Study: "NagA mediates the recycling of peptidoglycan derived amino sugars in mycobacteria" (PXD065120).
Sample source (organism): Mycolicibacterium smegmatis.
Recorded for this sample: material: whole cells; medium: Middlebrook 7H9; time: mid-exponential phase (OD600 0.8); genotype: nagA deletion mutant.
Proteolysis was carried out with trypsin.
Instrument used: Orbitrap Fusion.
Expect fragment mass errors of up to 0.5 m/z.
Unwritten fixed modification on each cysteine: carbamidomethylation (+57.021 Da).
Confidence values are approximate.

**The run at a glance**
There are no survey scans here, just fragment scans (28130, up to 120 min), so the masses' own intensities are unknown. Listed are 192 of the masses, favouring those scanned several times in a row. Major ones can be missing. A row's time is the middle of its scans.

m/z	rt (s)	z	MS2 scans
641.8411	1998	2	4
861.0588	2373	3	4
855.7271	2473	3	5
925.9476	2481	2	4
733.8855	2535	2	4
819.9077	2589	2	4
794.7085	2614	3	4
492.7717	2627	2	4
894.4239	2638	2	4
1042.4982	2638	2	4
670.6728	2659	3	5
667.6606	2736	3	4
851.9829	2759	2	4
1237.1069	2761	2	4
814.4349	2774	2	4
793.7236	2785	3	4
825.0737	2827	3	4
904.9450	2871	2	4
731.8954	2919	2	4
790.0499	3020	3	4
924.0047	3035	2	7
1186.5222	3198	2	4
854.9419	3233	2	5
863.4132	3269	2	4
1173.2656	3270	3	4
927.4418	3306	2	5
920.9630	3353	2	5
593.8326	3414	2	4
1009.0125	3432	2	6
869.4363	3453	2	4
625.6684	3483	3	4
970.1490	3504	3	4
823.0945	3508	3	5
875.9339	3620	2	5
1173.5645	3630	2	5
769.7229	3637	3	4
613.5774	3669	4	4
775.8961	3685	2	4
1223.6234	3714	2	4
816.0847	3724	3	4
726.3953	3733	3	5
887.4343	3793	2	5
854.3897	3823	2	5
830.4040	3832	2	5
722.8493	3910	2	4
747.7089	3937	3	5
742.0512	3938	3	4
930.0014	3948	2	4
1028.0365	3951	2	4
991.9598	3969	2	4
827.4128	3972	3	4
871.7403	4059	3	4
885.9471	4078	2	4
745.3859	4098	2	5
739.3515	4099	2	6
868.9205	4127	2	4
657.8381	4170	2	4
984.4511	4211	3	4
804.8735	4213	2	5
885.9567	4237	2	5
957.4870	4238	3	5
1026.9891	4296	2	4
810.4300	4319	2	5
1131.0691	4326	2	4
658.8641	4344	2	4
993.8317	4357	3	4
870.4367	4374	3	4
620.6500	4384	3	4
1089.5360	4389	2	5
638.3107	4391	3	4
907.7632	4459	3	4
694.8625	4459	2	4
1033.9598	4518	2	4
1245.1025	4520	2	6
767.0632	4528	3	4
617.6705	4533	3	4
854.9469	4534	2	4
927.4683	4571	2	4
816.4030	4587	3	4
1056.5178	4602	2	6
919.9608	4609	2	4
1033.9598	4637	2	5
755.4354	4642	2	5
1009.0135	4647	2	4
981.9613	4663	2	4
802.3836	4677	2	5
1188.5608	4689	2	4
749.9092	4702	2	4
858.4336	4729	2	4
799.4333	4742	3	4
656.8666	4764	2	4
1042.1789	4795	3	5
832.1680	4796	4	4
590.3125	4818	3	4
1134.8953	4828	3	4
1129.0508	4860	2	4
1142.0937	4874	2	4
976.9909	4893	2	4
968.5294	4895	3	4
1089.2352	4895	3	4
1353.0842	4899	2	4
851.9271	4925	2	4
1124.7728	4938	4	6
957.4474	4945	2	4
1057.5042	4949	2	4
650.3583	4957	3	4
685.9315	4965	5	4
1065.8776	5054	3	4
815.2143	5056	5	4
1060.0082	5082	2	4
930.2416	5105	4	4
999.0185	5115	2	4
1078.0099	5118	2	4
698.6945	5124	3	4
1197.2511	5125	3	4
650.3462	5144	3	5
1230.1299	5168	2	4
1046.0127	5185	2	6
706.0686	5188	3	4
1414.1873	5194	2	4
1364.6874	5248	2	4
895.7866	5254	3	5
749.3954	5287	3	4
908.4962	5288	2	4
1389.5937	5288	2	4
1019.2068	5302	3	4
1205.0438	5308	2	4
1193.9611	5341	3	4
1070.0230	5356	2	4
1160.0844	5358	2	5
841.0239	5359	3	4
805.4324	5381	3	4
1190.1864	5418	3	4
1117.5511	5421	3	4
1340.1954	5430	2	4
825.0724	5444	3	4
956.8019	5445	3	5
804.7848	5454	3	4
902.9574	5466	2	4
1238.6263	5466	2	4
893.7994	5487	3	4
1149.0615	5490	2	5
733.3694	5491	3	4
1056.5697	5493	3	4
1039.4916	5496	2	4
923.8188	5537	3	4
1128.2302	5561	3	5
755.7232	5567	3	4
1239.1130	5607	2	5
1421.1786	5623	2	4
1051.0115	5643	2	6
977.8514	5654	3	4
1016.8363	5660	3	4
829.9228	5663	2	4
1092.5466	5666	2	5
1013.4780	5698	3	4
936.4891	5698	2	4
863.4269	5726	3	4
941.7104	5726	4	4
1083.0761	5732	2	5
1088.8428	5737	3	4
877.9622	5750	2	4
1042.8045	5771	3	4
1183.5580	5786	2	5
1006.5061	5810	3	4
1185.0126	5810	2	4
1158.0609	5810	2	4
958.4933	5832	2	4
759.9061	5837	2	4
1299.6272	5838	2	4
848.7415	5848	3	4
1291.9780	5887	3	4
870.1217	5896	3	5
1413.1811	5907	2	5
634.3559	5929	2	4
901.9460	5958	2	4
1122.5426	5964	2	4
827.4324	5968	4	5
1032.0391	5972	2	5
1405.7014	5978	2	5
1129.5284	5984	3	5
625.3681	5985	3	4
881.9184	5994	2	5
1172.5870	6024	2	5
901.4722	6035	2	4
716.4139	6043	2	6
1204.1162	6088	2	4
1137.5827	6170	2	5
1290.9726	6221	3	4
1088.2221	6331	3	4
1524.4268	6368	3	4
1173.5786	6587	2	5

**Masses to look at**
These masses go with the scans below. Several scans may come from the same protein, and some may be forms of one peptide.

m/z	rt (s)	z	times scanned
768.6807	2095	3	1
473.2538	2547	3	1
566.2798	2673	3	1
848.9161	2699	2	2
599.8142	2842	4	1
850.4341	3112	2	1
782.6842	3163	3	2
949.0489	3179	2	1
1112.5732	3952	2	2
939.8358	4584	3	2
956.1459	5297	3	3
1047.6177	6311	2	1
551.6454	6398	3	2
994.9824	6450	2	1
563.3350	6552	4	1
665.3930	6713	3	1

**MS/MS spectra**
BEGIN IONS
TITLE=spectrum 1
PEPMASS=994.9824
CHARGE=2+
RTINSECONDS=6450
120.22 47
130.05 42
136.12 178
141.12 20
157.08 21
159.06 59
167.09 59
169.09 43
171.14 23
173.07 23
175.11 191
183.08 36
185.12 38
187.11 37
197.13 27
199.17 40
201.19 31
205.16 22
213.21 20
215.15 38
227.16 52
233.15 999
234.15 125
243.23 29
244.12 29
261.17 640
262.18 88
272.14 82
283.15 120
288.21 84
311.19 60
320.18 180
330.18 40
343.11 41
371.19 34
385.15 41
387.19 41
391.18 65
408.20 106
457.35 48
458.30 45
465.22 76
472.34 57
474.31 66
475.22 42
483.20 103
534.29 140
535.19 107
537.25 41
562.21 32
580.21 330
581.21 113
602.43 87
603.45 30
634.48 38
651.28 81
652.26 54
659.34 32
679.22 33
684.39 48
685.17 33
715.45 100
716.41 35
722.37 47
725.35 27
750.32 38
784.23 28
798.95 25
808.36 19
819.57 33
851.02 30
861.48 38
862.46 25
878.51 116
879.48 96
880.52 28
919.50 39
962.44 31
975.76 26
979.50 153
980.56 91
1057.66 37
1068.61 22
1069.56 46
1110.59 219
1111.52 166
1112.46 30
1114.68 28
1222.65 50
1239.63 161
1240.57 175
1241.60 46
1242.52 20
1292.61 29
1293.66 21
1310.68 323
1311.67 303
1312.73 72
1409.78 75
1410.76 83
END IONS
Plausible peptides:
#1 PYFGDVAEMTYLQWLR (prob. 99%)
From: Fatty acid synthase (MSMEI_4637, I7GCU8)
Identified fragments: 120.22 imm F, 136.12 imm Y, 157.08 y1-H2O, 159.06 imm W, 175.11 y1, 233.15 a2, 243.23 b2-H2O, 261.17 b2, 288.21 y2, 408.20 b3, 457.35 y3-NH3, 465.22 b4, 474.31 y3, 562.21 b5-H2O, 580.21 b5, 581.21 b5 iso1, 602.43 y4, 603.45 y4 iso1, 651.28 a6, 715.45 y5, 716.41 y5 iso1, 722.37 a7, 750.32 b7, 878.51 y6, 962.44 y7-NH3, 979.50 y7, 980.56 y7 iso1, 1110.59 y8, 1111.52 b10, 1112.46 b10 iso1, 1222.65 y9-NH3, 1239.63 y9, 1292.61 y10-H2O, 1310.68 y10, 1311.67 y10 iso1, 1409.78 y11, 1410.76 y11 iso1

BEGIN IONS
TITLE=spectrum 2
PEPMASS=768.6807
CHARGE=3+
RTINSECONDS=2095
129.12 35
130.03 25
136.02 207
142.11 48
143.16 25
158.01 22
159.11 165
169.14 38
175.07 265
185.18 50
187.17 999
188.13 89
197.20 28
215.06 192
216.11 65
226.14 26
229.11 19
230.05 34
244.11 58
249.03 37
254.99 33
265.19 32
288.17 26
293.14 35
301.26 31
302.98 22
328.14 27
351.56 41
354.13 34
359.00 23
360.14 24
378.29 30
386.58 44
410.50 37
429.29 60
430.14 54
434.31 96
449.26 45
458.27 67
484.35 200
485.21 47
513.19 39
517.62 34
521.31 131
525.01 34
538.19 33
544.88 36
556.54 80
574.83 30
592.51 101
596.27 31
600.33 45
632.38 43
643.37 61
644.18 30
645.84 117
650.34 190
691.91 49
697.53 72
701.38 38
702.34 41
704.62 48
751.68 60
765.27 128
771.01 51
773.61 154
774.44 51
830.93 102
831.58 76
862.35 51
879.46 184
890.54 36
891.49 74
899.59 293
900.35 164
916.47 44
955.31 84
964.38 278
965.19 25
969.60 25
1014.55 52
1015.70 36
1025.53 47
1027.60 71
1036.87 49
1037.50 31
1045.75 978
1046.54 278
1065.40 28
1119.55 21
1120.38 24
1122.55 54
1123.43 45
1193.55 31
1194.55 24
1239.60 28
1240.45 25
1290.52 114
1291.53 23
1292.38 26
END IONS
Plausible peptides:
#1 TIYEHDRVPAGWNDESGSDR (prob. 99%)
From: Fatty acid synthase (MSMEI_4637, I7GCU8)
Identified fragments: 136.02 imm Y, 159.11 imm W, 175.07 y1, 187.17 a2, 197.20 b2-H2O, 215.06 b2, 378.29 b3, 434.31 y4, 521.31 y5, 556.54 b9²⁺, 645.84 y12²⁺, 650.34 y6, 765.27 y7, 773.61 y14²⁺, 830.93 y15²⁺, 879.46 y8, 899.59 y16²⁺, 964.38 b17²⁺ or y17²⁺, 1014.55 b8, 1015.70 b8 iso1, 1045.75 y18²⁺, 1122.55 y10, 1123.43 y10 iso1, 1193.55 y11, 1194.55 y11 iso1, 1239.60 b11, 1240.45 b11 iso1, 1290.52 y12, 1291.53 y12 iso1

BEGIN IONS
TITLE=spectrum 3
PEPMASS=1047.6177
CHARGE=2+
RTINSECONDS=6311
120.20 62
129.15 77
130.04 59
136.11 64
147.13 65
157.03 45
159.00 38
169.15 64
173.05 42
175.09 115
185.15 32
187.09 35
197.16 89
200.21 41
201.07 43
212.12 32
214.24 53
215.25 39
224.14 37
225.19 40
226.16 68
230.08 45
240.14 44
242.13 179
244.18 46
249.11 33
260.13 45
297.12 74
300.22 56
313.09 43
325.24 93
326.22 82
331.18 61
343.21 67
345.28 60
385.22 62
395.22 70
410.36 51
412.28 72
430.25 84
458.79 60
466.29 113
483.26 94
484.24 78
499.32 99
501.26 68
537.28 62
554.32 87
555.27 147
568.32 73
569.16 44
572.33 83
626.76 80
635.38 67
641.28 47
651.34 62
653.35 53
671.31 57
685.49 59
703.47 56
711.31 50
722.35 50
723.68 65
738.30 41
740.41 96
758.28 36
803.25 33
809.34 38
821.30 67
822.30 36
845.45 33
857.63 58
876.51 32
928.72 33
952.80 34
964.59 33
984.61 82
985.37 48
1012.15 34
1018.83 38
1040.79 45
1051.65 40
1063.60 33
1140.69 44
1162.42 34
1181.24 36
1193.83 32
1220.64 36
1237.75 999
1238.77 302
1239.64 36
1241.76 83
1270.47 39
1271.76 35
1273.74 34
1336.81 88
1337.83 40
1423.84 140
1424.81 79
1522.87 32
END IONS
Plausible peptides:
#1 QLTSAAVSVPGVLLTQIAAVR (prob. 99%)
From: Fatty acid synthase (MSMEI_4637, I7GCU8)
Identified fragments: 175.09 y1, 214.24 a2, 224.14 b2-H2O, 225.19 b2-NH3, 242.13 b2, 325.24 b3-H2O, 343.21 b3, 345.28 y3, 412.28 b4-H2O, 430.25 b4, 483.26 b5-H2O, 501.26 b5, 554.32 b6-H2O, 555.27 b6-NH3, 572.33 b6, 653.35 b7-H2O, 671.31 b7, 740.41 b8-H2O or y7-H2O, 876.51 y18²⁺, 984.61 y9, 1140.69 y11, 1237.75 y12, 1238.77 y12 iso1, 1336.81 y13 or b14, 1423.84 y14, 1424.81 y14 iso1, 1522.87 y15

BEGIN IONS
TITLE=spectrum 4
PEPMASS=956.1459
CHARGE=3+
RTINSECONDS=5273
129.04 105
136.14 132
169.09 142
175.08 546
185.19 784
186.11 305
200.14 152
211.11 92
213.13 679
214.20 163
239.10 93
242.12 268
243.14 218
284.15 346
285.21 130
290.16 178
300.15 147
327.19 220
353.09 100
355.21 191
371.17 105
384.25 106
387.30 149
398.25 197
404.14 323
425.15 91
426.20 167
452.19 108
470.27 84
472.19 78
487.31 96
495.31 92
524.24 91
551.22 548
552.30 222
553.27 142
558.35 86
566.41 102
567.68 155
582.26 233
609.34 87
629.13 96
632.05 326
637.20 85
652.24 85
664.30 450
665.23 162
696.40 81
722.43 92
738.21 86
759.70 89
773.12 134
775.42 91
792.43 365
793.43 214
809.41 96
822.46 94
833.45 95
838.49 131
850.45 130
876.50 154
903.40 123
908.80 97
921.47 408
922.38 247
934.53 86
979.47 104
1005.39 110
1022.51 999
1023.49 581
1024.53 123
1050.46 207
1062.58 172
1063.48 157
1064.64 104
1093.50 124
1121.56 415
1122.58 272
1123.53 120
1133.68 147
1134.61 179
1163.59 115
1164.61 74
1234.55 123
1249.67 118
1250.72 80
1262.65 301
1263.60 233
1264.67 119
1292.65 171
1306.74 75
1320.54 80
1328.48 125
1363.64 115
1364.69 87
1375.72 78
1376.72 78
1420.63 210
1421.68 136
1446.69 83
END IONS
Plausible peptides:
#1 IVAAAANAGHWAELAGGGQVTEQIFNDR (prob. 99%)
From: Fatty acid synthase (MSMEI_4637, I7GCU8)
Identified fragments: 175.08 y1, 185.19 a2, 213.13 b2, 284.15 b3, 290.16 y2, 327.19 a4, 355.21 b4, 398.25 a5, 404.14 y3, 426.20 b5, 551.22 y4, 552.30 y4 iso1, 632.05 b13²⁺, 664.30 y5, 665.23 y5 iso1, 792.43 y6, 793.43 y6 iso1, 809.41 b18²⁺, 876.50 b10, 903.40 y7-H2O or y17²⁺, 921.47 y7, 922.38 y7 iso1, 1005.39 y8-NH3, 1022.51 y8, 1023.49 y8 iso1, 1062.58 b11, 1121.56 y9, 1122.58 y9 iso1, 1133.68 b12, 1249.67 y10, 1250.72 y10 iso1, 1262.65 b13, 1263.60 b13 iso1, 1306.74 y11, 1363.64 y12, 1364.69 y12 iso1, 1375.72 b14, 1420.63 y13, 1421.68 y13 iso1, 1446.69 b15

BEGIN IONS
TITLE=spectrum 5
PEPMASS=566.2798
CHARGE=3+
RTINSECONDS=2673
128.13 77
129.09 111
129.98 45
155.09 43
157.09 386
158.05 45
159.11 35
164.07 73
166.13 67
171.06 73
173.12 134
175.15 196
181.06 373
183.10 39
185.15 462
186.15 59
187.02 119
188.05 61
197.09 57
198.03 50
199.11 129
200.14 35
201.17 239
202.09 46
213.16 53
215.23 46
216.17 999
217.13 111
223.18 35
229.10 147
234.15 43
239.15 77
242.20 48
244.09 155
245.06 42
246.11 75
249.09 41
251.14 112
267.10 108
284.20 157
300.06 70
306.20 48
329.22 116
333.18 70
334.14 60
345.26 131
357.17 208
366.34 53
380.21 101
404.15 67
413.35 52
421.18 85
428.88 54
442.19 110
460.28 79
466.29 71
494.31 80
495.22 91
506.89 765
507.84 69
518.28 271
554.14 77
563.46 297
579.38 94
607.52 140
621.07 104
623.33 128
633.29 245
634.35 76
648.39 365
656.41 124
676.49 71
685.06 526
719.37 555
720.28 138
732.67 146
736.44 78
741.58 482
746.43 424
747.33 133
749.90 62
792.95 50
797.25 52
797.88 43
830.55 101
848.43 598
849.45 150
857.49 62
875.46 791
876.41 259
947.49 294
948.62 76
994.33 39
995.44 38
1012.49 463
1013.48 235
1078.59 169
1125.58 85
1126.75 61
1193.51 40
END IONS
Plausible peptides:
#1 SQLGADIHEIDNAASR (prob. 99%)
From: Fatty acid synthase (MSMEI_4637, I7GCU8)
Identified fragments: 157.09 y1-H2O, 175.15 y1, 199.11 b2-NH3, 216.17 b2, 329.22 b3, 333.18 y3, 404.15 y4, 506.89 y9²⁺, 518.28 y5, 563.46 y10²⁺, 621.07 y11²⁺, 633.29 y6, 634.35 y6 iso1, 656.41 y12²⁺, 685.06 y13²⁺, 741.58 y14²⁺, 746.43 y7, 747.33 y7 iso1, 875.46 y8, 876.41 y8 iso1, 1012.49 y9, 1013.48 y9 iso1, 1125.58 y10, 1126.75 y10 iso1

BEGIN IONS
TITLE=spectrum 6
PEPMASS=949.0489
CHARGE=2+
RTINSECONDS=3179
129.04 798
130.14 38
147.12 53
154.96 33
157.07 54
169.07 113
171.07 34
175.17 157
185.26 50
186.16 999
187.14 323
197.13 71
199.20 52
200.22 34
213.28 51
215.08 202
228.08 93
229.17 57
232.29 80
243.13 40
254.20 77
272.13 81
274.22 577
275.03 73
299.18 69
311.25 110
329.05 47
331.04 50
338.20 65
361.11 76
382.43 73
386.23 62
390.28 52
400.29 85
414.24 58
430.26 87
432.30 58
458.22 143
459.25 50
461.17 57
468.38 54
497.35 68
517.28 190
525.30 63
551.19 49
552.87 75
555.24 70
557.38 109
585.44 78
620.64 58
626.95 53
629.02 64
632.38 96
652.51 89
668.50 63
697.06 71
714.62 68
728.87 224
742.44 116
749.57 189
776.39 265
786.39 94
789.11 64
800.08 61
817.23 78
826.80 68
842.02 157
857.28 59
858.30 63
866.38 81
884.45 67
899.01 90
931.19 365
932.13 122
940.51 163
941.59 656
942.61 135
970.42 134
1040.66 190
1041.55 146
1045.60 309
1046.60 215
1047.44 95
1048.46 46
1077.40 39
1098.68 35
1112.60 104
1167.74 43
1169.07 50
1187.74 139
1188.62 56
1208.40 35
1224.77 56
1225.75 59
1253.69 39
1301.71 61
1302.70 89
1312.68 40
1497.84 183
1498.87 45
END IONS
Plausible peptides:
#1 TLGKPVNFVPVIDKDVR (prob. 99%)
From: Fatty acid synthase (MSMEI_4637, I7GCU8)
Identified fragments: 157.07 y1-H2O, 175.17 y1, 197.13 b2-H2O, 215.08 b2, 254.20 b3-H2O, 272.13 b3, 274.22 y2, 382.43 b4-H2O, 400.29 b4, 497.35 b5, 517.28 y4, 632.38 y5, 749.57 y13²⁺, 842.02 y15²⁺, 941.59 y8, 942.61 y8 iso1, 1040.66 y9, 1041.55 y9 iso1, 1187.74 y10, 1188.62 y10 iso1, 1301.71 y11, 1497.84 y13, 1498.87 y13 iso1

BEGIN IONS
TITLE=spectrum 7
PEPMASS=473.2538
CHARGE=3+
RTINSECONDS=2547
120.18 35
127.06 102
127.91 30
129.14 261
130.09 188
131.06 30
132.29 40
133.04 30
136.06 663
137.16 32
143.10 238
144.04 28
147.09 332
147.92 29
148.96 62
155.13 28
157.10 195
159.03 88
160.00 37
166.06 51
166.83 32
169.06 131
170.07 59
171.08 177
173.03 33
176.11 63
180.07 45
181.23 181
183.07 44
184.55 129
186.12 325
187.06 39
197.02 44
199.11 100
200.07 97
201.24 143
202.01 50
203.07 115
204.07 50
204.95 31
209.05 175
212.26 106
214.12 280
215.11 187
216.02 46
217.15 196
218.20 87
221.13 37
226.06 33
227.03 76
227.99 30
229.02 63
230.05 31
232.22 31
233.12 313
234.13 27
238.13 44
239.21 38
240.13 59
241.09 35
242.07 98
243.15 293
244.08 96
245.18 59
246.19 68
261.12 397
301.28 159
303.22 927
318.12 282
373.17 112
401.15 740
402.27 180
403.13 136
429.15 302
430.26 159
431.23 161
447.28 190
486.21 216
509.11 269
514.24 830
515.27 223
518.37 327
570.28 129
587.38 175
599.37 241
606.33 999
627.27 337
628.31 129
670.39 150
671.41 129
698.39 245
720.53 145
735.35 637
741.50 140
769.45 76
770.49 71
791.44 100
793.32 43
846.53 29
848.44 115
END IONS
Plausible peptides:
#1 RDEIIAAMAQTAK (prob. 99%)
From: Fatty acid synthase (MSMEI_4637, I7GCU8)
Identified fragments: 129.14 a1, 147.09 y1, 201.24 b3²⁺, 373.17 a3, 401.15 b3, 402.27 b3 iso1, 447.28 y4, 486.21 b9²⁺ or a4, 514.24 b4, 515.27 b4 iso1, 518.37 y5, 599.37 a5, 627.27 b5, 628.31 b5 iso1, 698.39 b6, 769.45 b7, 791.44 y8

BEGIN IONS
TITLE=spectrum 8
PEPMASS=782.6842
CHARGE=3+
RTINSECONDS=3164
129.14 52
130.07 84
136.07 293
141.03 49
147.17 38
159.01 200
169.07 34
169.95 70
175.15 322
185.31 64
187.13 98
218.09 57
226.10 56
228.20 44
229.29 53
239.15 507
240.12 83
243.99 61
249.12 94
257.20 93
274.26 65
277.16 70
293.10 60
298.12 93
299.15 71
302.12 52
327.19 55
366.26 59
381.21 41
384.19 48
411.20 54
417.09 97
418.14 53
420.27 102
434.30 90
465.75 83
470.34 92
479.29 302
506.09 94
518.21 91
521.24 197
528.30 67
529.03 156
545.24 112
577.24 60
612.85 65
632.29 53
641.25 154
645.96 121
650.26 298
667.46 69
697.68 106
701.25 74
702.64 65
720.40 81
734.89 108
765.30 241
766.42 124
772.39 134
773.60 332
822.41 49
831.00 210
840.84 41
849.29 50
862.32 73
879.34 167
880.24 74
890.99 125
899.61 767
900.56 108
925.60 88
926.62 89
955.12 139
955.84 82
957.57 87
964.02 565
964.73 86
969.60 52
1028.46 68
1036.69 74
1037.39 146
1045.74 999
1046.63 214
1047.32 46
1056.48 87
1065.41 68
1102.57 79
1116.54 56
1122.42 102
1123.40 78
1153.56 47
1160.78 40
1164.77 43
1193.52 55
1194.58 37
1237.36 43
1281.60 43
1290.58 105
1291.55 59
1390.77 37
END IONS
Relative to scan 2, this peptide measures about 42.01 Da heavier. Shared peaks include scan 2's y10, y11, y12, y12²⁺, y14²⁺, y15²⁺, y16²⁺ and y18²⁺. Moved by the same mass, divided by the ion's charge: scan 2's b2 to 257.20, b3 to 420.27, b8 to 1056.48, b9²⁺ to 577.24, b11 to 1281.60.
Plausible peptides:
#1 [Acetyl]-TIYEHDRVPAGWNDESGSDR (prob. 99%)
From: Fatty acid synthase (MSMEI_4637, I7GCU8)
Identified fragments: 136.07 imm Y, 159.01 imm W, 175.15 y1, 239.15 b2-H2O, 257.20 b2, 417.09 y4-NH3, 420.27 b3, 434.30 y4, 479.29 b7²⁺, 521.24 y5, 529.03 b8²⁺, 577.24 b9²⁺, 612.85 b10²⁺, 641.25 b11²⁺, 645.96 y12²⁺, 650.26 y6, 697.68 y18³⁺, 765.30 y7, 766.42 y7 iso1, 773.60 y14²⁺, 831.00 y15²⁺, 862.32 y8-NH3, 879.34 y8, 880.24 y8 iso1, 899.61 y16²⁺, 955.12 y17-H2O²⁺, 964.02 y17²⁺, 1045.74 y18²⁺, 1047.32 y9-H2O, 1056.48 b8, 1065.41 y9, 1122.42 y10, 1123.40 y10 iso1, 1153.56 b9, 1193.52 y11, 1194.58 y11 iso1, 1281.60 b11, 1290.58 y12, 1291.55 y12 iso1

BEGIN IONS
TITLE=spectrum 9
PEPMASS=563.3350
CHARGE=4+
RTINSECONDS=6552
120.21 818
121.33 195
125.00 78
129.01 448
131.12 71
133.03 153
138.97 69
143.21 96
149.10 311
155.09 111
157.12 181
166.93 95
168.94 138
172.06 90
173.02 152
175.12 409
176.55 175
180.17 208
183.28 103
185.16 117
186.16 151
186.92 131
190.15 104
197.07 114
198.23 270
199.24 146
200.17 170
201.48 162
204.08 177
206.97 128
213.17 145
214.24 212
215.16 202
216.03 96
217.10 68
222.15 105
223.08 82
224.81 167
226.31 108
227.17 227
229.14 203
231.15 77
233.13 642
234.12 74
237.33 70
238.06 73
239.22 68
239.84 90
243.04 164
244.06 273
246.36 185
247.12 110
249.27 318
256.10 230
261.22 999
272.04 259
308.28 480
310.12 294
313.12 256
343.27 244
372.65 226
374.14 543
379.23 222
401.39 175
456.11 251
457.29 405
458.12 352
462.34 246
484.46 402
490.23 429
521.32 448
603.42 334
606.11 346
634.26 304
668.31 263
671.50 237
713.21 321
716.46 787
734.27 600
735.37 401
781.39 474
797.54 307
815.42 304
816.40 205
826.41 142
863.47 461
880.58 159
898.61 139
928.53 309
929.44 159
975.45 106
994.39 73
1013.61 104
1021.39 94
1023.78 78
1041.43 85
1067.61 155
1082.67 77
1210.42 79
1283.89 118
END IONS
Plausible peptides:
#1 GAKDVELLALAQLIGAAGTLVAR (prob. 99%)
From: Fatty acid synthase (MSMEI_4637, I7GCU8)
Identified fragments: 129.01 b2, 173.02 y3²⁺, 175.12 y1, 229.14 a3, 521.32 y11²⁺, 713.21 y15²⁺ or b7, 815.42 y9, 816.40 y9 iso1, 826.41 b8, 928.53 y10, 929.44 y10 iso1

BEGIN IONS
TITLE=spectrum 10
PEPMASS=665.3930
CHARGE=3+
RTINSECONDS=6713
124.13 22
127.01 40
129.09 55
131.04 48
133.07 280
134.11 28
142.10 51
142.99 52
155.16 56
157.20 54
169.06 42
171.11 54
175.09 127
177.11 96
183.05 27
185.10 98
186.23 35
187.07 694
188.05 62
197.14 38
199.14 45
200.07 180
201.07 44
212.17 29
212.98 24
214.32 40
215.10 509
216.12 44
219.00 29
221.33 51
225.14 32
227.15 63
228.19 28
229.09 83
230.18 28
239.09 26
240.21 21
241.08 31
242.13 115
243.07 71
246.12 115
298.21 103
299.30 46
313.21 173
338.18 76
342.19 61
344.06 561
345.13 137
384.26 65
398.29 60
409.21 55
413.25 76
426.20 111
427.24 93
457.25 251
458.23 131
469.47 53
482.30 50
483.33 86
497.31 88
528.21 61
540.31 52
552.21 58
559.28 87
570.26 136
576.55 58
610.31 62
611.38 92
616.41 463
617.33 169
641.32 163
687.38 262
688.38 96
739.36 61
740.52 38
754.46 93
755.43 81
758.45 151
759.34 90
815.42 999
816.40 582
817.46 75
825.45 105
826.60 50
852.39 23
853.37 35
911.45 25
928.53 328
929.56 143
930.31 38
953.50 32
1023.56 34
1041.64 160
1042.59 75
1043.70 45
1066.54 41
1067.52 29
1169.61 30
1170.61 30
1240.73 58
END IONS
Against scan 9, this peptide measures about 256.15 Da lighter. Shared peaks include that scan's y1, y9 and y10. Shifted by that mass: scan 9's b8 to 570.26 (b5 here).
Plausible peptides:
#1 DVELLALAQLIGAAGTLVAR (prob. 99%)
From: Fatty acid synthase (MSMEI_4637, I7GCU8)
Identified fragments: 175.09 y1, 187.07 a2, 197.14 b2-H2O, 215.10 b2, 229.09 y2-NH3 or b4²⁺, 246.12 y2, 344.06 b3, 457.25 b4, 458.23 y4, 559.28 y5, 570.26 b5, 616.41 y6, 617.33 y6 iso1, 641.32 b6, 687.38 y7, 688.38 y7 iso1, 754.46 b7, 758.45 y8, 759.34 y8 iso1, 815.42 y9, 816.40 y9 iso1, 825.45 b8, 826.60 b8 iso1, 928.53 y10, 929.56 y10 iso1, 953.50 b9, 1023.56 y11-H2O, 1041.64 y11, 1042.59 y11 iso1, 1066.54 b10, 1067.52 b10 iso1, 1169.61 y12, 1240.73 y13

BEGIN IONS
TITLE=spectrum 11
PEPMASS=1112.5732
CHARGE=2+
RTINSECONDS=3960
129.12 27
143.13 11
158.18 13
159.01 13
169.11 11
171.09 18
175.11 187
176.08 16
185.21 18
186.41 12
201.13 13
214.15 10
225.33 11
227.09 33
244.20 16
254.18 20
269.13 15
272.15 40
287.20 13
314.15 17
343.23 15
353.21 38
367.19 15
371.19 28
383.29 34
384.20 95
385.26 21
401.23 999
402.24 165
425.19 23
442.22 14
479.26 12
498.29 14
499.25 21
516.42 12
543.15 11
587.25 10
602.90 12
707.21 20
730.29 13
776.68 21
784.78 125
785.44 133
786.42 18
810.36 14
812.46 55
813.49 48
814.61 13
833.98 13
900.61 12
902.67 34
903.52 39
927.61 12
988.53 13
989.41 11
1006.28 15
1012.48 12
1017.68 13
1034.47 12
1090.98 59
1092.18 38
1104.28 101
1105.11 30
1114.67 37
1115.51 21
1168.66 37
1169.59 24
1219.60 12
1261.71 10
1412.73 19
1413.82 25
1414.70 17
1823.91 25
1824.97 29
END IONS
Plausible peptides:
#1 GITVLGDRPPMVSVTNADPER (prob. 99%)
From: Fatty acid synthase (MSMEI_4637, I7GCU8)
Identified fragments: 175.11 y1, 272.15 b3, 353.21 b4-H2O, 371.19 b4, 383.29 y3-H2O, 384.20 y3-NH3, 385.26 y3-NH3 iso1, 401.23 y3, 402.24 y3 iso1, 499.25 y4-NH3, 587.25 y5, 784.78 y14²⁺, 812.46 b8, 1104.28 precursor-NH3²⁺, 1823.91 b18, 1824.97 b18 iso1

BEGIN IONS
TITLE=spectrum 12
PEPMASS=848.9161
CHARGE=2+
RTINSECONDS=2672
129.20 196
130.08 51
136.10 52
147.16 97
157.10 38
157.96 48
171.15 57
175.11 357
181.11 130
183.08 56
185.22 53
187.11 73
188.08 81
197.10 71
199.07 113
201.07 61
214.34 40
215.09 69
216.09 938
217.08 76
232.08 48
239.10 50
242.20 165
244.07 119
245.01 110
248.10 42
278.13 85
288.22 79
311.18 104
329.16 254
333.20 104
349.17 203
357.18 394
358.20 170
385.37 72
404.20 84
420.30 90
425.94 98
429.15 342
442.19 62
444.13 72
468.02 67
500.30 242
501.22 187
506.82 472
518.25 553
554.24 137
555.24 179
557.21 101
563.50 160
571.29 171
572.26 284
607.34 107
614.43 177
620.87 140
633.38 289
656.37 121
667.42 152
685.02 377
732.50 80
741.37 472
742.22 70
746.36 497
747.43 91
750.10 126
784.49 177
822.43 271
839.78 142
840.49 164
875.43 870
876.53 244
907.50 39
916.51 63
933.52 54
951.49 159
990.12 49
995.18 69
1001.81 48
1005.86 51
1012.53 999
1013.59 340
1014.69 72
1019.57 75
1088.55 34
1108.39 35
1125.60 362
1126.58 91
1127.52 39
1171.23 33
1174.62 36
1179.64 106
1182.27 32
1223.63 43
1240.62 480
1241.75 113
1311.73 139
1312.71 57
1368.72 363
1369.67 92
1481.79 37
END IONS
Same neutral mass as scan 5, in a different charge state and at about the same time. The peaks in common include scan 5's y9, y9²⁺, y10, y10²⁺, y11²⁺, y12²⁺, y13²⁺ and y14²⁺.
Plausible peptides:
#1 SQLGADIHEIDNAASR (prob. 99%)
From: Fatty acid synthase (MSMEI_4637, I7GCU8)
Identified fragments: 157.10 y1-H2O, 175.11 y1, 188.08 a2, 199.07 b2-NH3, 216.09 b2, 244.07 y2-H2O, 311.18 b3-H2O, 329.16 b3, 333.20 y3, 404.20 y4, 429.15 a5 or y8-H2O²⁺, 500.30 y5-H2O, 506.82 y9²⁺, 518.25 y5, 554.24 b6-H2O, 555.24 b6-NH3, 563.50 y10²⁺, 572.26 b6, 620.87 y11²⁺, 633.38 y6, 656.37 y12²⁺, 667.42 b7-H2O, 685.02 y13²⁺, 741.37 y14²⁺, 746.36 y7, 747.43 y7 iso1, 822.43 b8, 839.78 precursor-H2O²⁺, 875.43 y8, 876.53 y8 iso1, 933.52 b9-H2O, 951.49 b9, 1012.53 y9, 1013.59 y9 iso1, 1125.60 y10, 1126.58 y10 iso1, 1179.64 b11, 1223.63 y11-NH3, 1240.62 y11, 1241.75 y11 iso1, 1311.73 y12, 1312.71 y12 iso1, 1368.72 y13, 1369.67 y13 iso1, 1481.79 y14

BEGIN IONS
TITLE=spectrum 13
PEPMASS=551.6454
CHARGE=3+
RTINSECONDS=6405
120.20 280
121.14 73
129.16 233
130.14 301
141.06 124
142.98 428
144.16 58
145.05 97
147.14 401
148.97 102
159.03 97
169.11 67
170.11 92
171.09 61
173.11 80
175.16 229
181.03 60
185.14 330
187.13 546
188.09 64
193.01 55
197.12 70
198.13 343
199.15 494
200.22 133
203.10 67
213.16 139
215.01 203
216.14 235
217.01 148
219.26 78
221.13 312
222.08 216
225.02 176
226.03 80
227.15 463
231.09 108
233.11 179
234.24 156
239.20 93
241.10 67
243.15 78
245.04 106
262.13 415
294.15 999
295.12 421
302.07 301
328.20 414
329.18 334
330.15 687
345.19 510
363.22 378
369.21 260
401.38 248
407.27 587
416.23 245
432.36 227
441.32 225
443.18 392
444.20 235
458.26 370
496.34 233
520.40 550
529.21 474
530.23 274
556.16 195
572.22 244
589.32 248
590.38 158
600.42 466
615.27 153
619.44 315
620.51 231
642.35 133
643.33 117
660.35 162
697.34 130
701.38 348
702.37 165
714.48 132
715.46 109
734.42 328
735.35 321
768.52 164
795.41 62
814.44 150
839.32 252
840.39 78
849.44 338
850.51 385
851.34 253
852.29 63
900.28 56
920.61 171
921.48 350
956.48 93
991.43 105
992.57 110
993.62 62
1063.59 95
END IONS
Plausible peptides:
#1 LLEDPEAAITALLQR (prob. 99%)
From: Fatty acid synthase (MSMEI_4637, I7GCU8)
Identified fragments: 175.16 y1, 199.15 a2, 227.15 b2, 328.20 a3, 416.23 y3, 443.18 y8²⁺, 529.21 y4, 600.42 y5, 619.44 b12²⁺, 697.34 b6, 701.38 y6, 702.37 y6 iso1, 768.52 b7, 814.44 y7, 839.32 b8, 840.39 b8 iso1, 956.48 y9

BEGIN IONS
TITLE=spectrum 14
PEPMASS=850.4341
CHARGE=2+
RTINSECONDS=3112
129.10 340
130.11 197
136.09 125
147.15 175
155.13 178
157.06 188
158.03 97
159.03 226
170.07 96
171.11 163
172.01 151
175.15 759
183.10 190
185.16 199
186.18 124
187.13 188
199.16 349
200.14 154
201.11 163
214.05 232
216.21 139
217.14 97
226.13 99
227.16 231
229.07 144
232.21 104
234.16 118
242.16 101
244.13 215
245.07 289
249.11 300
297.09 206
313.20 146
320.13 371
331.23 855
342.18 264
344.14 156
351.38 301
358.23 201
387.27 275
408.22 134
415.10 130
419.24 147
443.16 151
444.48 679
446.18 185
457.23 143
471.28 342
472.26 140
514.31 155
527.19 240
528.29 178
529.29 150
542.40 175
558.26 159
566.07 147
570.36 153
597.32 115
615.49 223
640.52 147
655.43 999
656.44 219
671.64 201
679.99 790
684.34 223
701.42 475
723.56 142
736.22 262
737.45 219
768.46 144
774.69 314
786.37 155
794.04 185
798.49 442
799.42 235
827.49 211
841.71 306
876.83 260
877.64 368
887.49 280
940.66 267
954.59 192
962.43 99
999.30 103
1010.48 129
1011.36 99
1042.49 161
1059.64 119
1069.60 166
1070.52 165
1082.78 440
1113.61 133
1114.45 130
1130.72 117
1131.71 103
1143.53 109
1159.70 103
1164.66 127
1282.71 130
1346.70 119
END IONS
Plausible peptides:
#1 LLDEVAGDADAVAERR (prob. 99%)
From: Fatty acid synthase (MSMEI_4637, I7GCU8)
Identified fragments: 175.15 y1, 199.16 a2, 227.16 b2, 313.20 y2-H2O, 331.23 y2, 342.18 b3, 444.48 y8²⁺, 471.28 b4, 472.26 b4 iso1, 514.31 y4-NH3, 542.40 a5, 570.36 b5, 615.49 y12²⁺, 679.99 y13²⁺, 701.42 y6, 794.04 y15²⁺, 841.71 precursor-H2O²⁺, 887.49 y8, 1042.49 y10-NH3 or a11, 1059.64 y10, 1130.72 y11, 1131.71 y11 iso1

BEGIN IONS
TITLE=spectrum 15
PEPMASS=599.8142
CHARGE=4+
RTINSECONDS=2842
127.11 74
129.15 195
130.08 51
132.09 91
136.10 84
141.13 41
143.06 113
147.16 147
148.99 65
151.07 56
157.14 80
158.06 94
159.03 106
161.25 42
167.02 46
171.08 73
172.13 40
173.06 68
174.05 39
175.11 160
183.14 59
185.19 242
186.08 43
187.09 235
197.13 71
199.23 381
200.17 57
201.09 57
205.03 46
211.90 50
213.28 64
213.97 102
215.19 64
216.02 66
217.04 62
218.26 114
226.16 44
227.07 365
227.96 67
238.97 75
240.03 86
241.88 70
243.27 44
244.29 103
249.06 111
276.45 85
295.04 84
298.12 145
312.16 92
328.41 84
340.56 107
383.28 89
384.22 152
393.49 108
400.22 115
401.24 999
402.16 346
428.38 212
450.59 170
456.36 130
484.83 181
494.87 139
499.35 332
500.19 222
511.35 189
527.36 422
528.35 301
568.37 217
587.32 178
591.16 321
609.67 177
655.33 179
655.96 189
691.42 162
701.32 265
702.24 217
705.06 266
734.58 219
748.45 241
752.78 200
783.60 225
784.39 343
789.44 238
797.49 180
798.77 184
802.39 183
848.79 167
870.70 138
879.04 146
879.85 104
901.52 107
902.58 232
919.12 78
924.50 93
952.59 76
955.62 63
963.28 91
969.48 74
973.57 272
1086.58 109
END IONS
Relative to scan 11, this peptide measures about 172.10 Da heavier. Shared peaks include scan 11's y1, y3 and y5.
Plausible peptides:
#1 RGITVLGDRPPM[Oxidation]VSVTNADPER (prob. 99%)
From: Fatty acid synthase (MSMEI_4637, I7GCU8)
Identified fragments: 129.15 a1, 157.14 y1-H2O, 175.11 y1, 197.13 b2-NH3, 384.22 y3-NH3, 401.24 y3, 402.16 y3 iso1, 428.38 b4, 484.83 b9²⁺, 494.87 y9²⁺, 499.35 b14³⁺ or a5, 527.36 b5, 587.32 y5, 655.33 b12²⁺, 701.32 y6, 705.06 b13²⁺, 748.45 b14²⁺, 802.39 y7, 848.79 b16²⁺, 879.04 y16²⁺, 901.52 y8

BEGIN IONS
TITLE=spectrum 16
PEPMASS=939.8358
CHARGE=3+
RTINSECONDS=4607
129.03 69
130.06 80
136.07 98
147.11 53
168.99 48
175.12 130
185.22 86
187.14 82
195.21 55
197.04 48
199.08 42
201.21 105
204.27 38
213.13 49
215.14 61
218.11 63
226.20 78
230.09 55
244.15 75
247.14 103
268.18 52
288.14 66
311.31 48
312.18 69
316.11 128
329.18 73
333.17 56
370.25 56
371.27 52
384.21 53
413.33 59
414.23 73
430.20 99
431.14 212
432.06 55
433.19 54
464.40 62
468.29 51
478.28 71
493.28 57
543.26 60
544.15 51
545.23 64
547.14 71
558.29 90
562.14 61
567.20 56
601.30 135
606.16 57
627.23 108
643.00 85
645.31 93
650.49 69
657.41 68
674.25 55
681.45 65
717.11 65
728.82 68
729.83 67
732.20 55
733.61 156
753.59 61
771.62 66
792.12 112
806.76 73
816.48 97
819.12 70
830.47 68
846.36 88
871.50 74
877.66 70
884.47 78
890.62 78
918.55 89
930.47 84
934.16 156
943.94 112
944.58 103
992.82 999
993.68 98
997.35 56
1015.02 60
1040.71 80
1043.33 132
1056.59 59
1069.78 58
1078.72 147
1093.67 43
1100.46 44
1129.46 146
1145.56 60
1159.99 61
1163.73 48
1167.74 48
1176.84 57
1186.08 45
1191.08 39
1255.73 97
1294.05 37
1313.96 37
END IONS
Plausible peptides:
#1 QGM[Oxidation]DLTATPPVAVAGHSQGVLAVQALAAK (prob. 99%)
From: Fatty acid synthase (MSMEI_4637, I7GCU8)
Identified fragments: 130.06 y1-NH3, 147.11 y1, 201.21 y2-NH3, 218.11 y2, 316.11 b3-NH3, 333.17 b3, 430.20 b4-H2O, 431.14 b4-NH3, 432.06 b4-NH3 iso1, 543.26 b5-H2O, 601.30 y6, 645.31 b6-NH3, 816.48 b17-H2O²⁺ or b8-H2O, 846.36 y18²⁺, 884.47 y9, 934.16 precursor-H2O³⁺, 943.94 y20²⁺, 992.82 y21²⁺, 1040.71 y11, 1043.33 y22²⁺, 1078.72 y23²⁺, 1129.46 y24²⁺, 1255.73 y13

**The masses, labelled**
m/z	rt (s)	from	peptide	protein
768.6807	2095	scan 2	TIYEHDRVPAGWNDESGSDR	Fatty acid synthase (I7GCU8)
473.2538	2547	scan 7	RDEIIAAMAQTAK	Fatty acid synthase (I7GCU8)
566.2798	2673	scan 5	SQLGADIHEIDNAASR	Fatty acid synthase (I7GCU8)
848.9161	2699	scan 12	SQLGADIHEIDNAASR	Fatty acid synthase (I7GCU8)
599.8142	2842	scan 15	RGITVLGDRPPM[Oxidation]VSVTNADPER	Fatty acid synthase (I7GCU8)
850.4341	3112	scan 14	LLDEVAGDADAVAERR	Fatty acid synthase (I7GCU8)
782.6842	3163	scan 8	[Acetyl]-TIYEHDRVPAGWNDESGSDR	Fatty acid synthase (I7GCU8)
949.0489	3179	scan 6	TLGKPVNFVPVIDKDVR	Fatty acid synthase (I7GCU8)
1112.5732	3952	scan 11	GITVLGDRPPMVSVTNADPER	Fatty acid synthase (I7GCU8)
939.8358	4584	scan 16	QGM[Oxidation]DLTATPPVAVAGHSQGVLAVQALAAK	Fatty acid synthase (I7GCU8)
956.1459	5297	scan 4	IVAAAANAGHWAELAGGGQVTEQIFNDR	Fatty acid synthase (I7GCU8)
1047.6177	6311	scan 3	QLTSAAVSVPGVLLTQIAAVR	Fatty acid synthase (I7GCU8)
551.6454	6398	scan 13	LLEDPEAAITALLQR	Fatty acid synthase (I7GCU8)
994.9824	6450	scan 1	PYFGDVAEMTYLQWLR	Fatty acid synthase (I7GCU8)
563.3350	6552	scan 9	GAKDVELLALAQLIGAAGTLVAR	Fatty acid synthase (I7GCU8)
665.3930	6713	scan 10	DVELLALAQLIGAAGTLVAR	Fatty acid synthase (I7GCU8)

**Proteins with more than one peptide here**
- Scans 1, 2, 3, 4, 5, 6, 7, 8, 9, 10, 11, 12, 13, 14, 15 and 16: 14 peptides of Fatty acid synthase (MSMEI_4637, I7GCU8). These scans cover residues 2-21, 118-138, 143-194, 196-217, 444-471, 689-704, 708-751, 815-829 and 852-868 of its 3089 residues.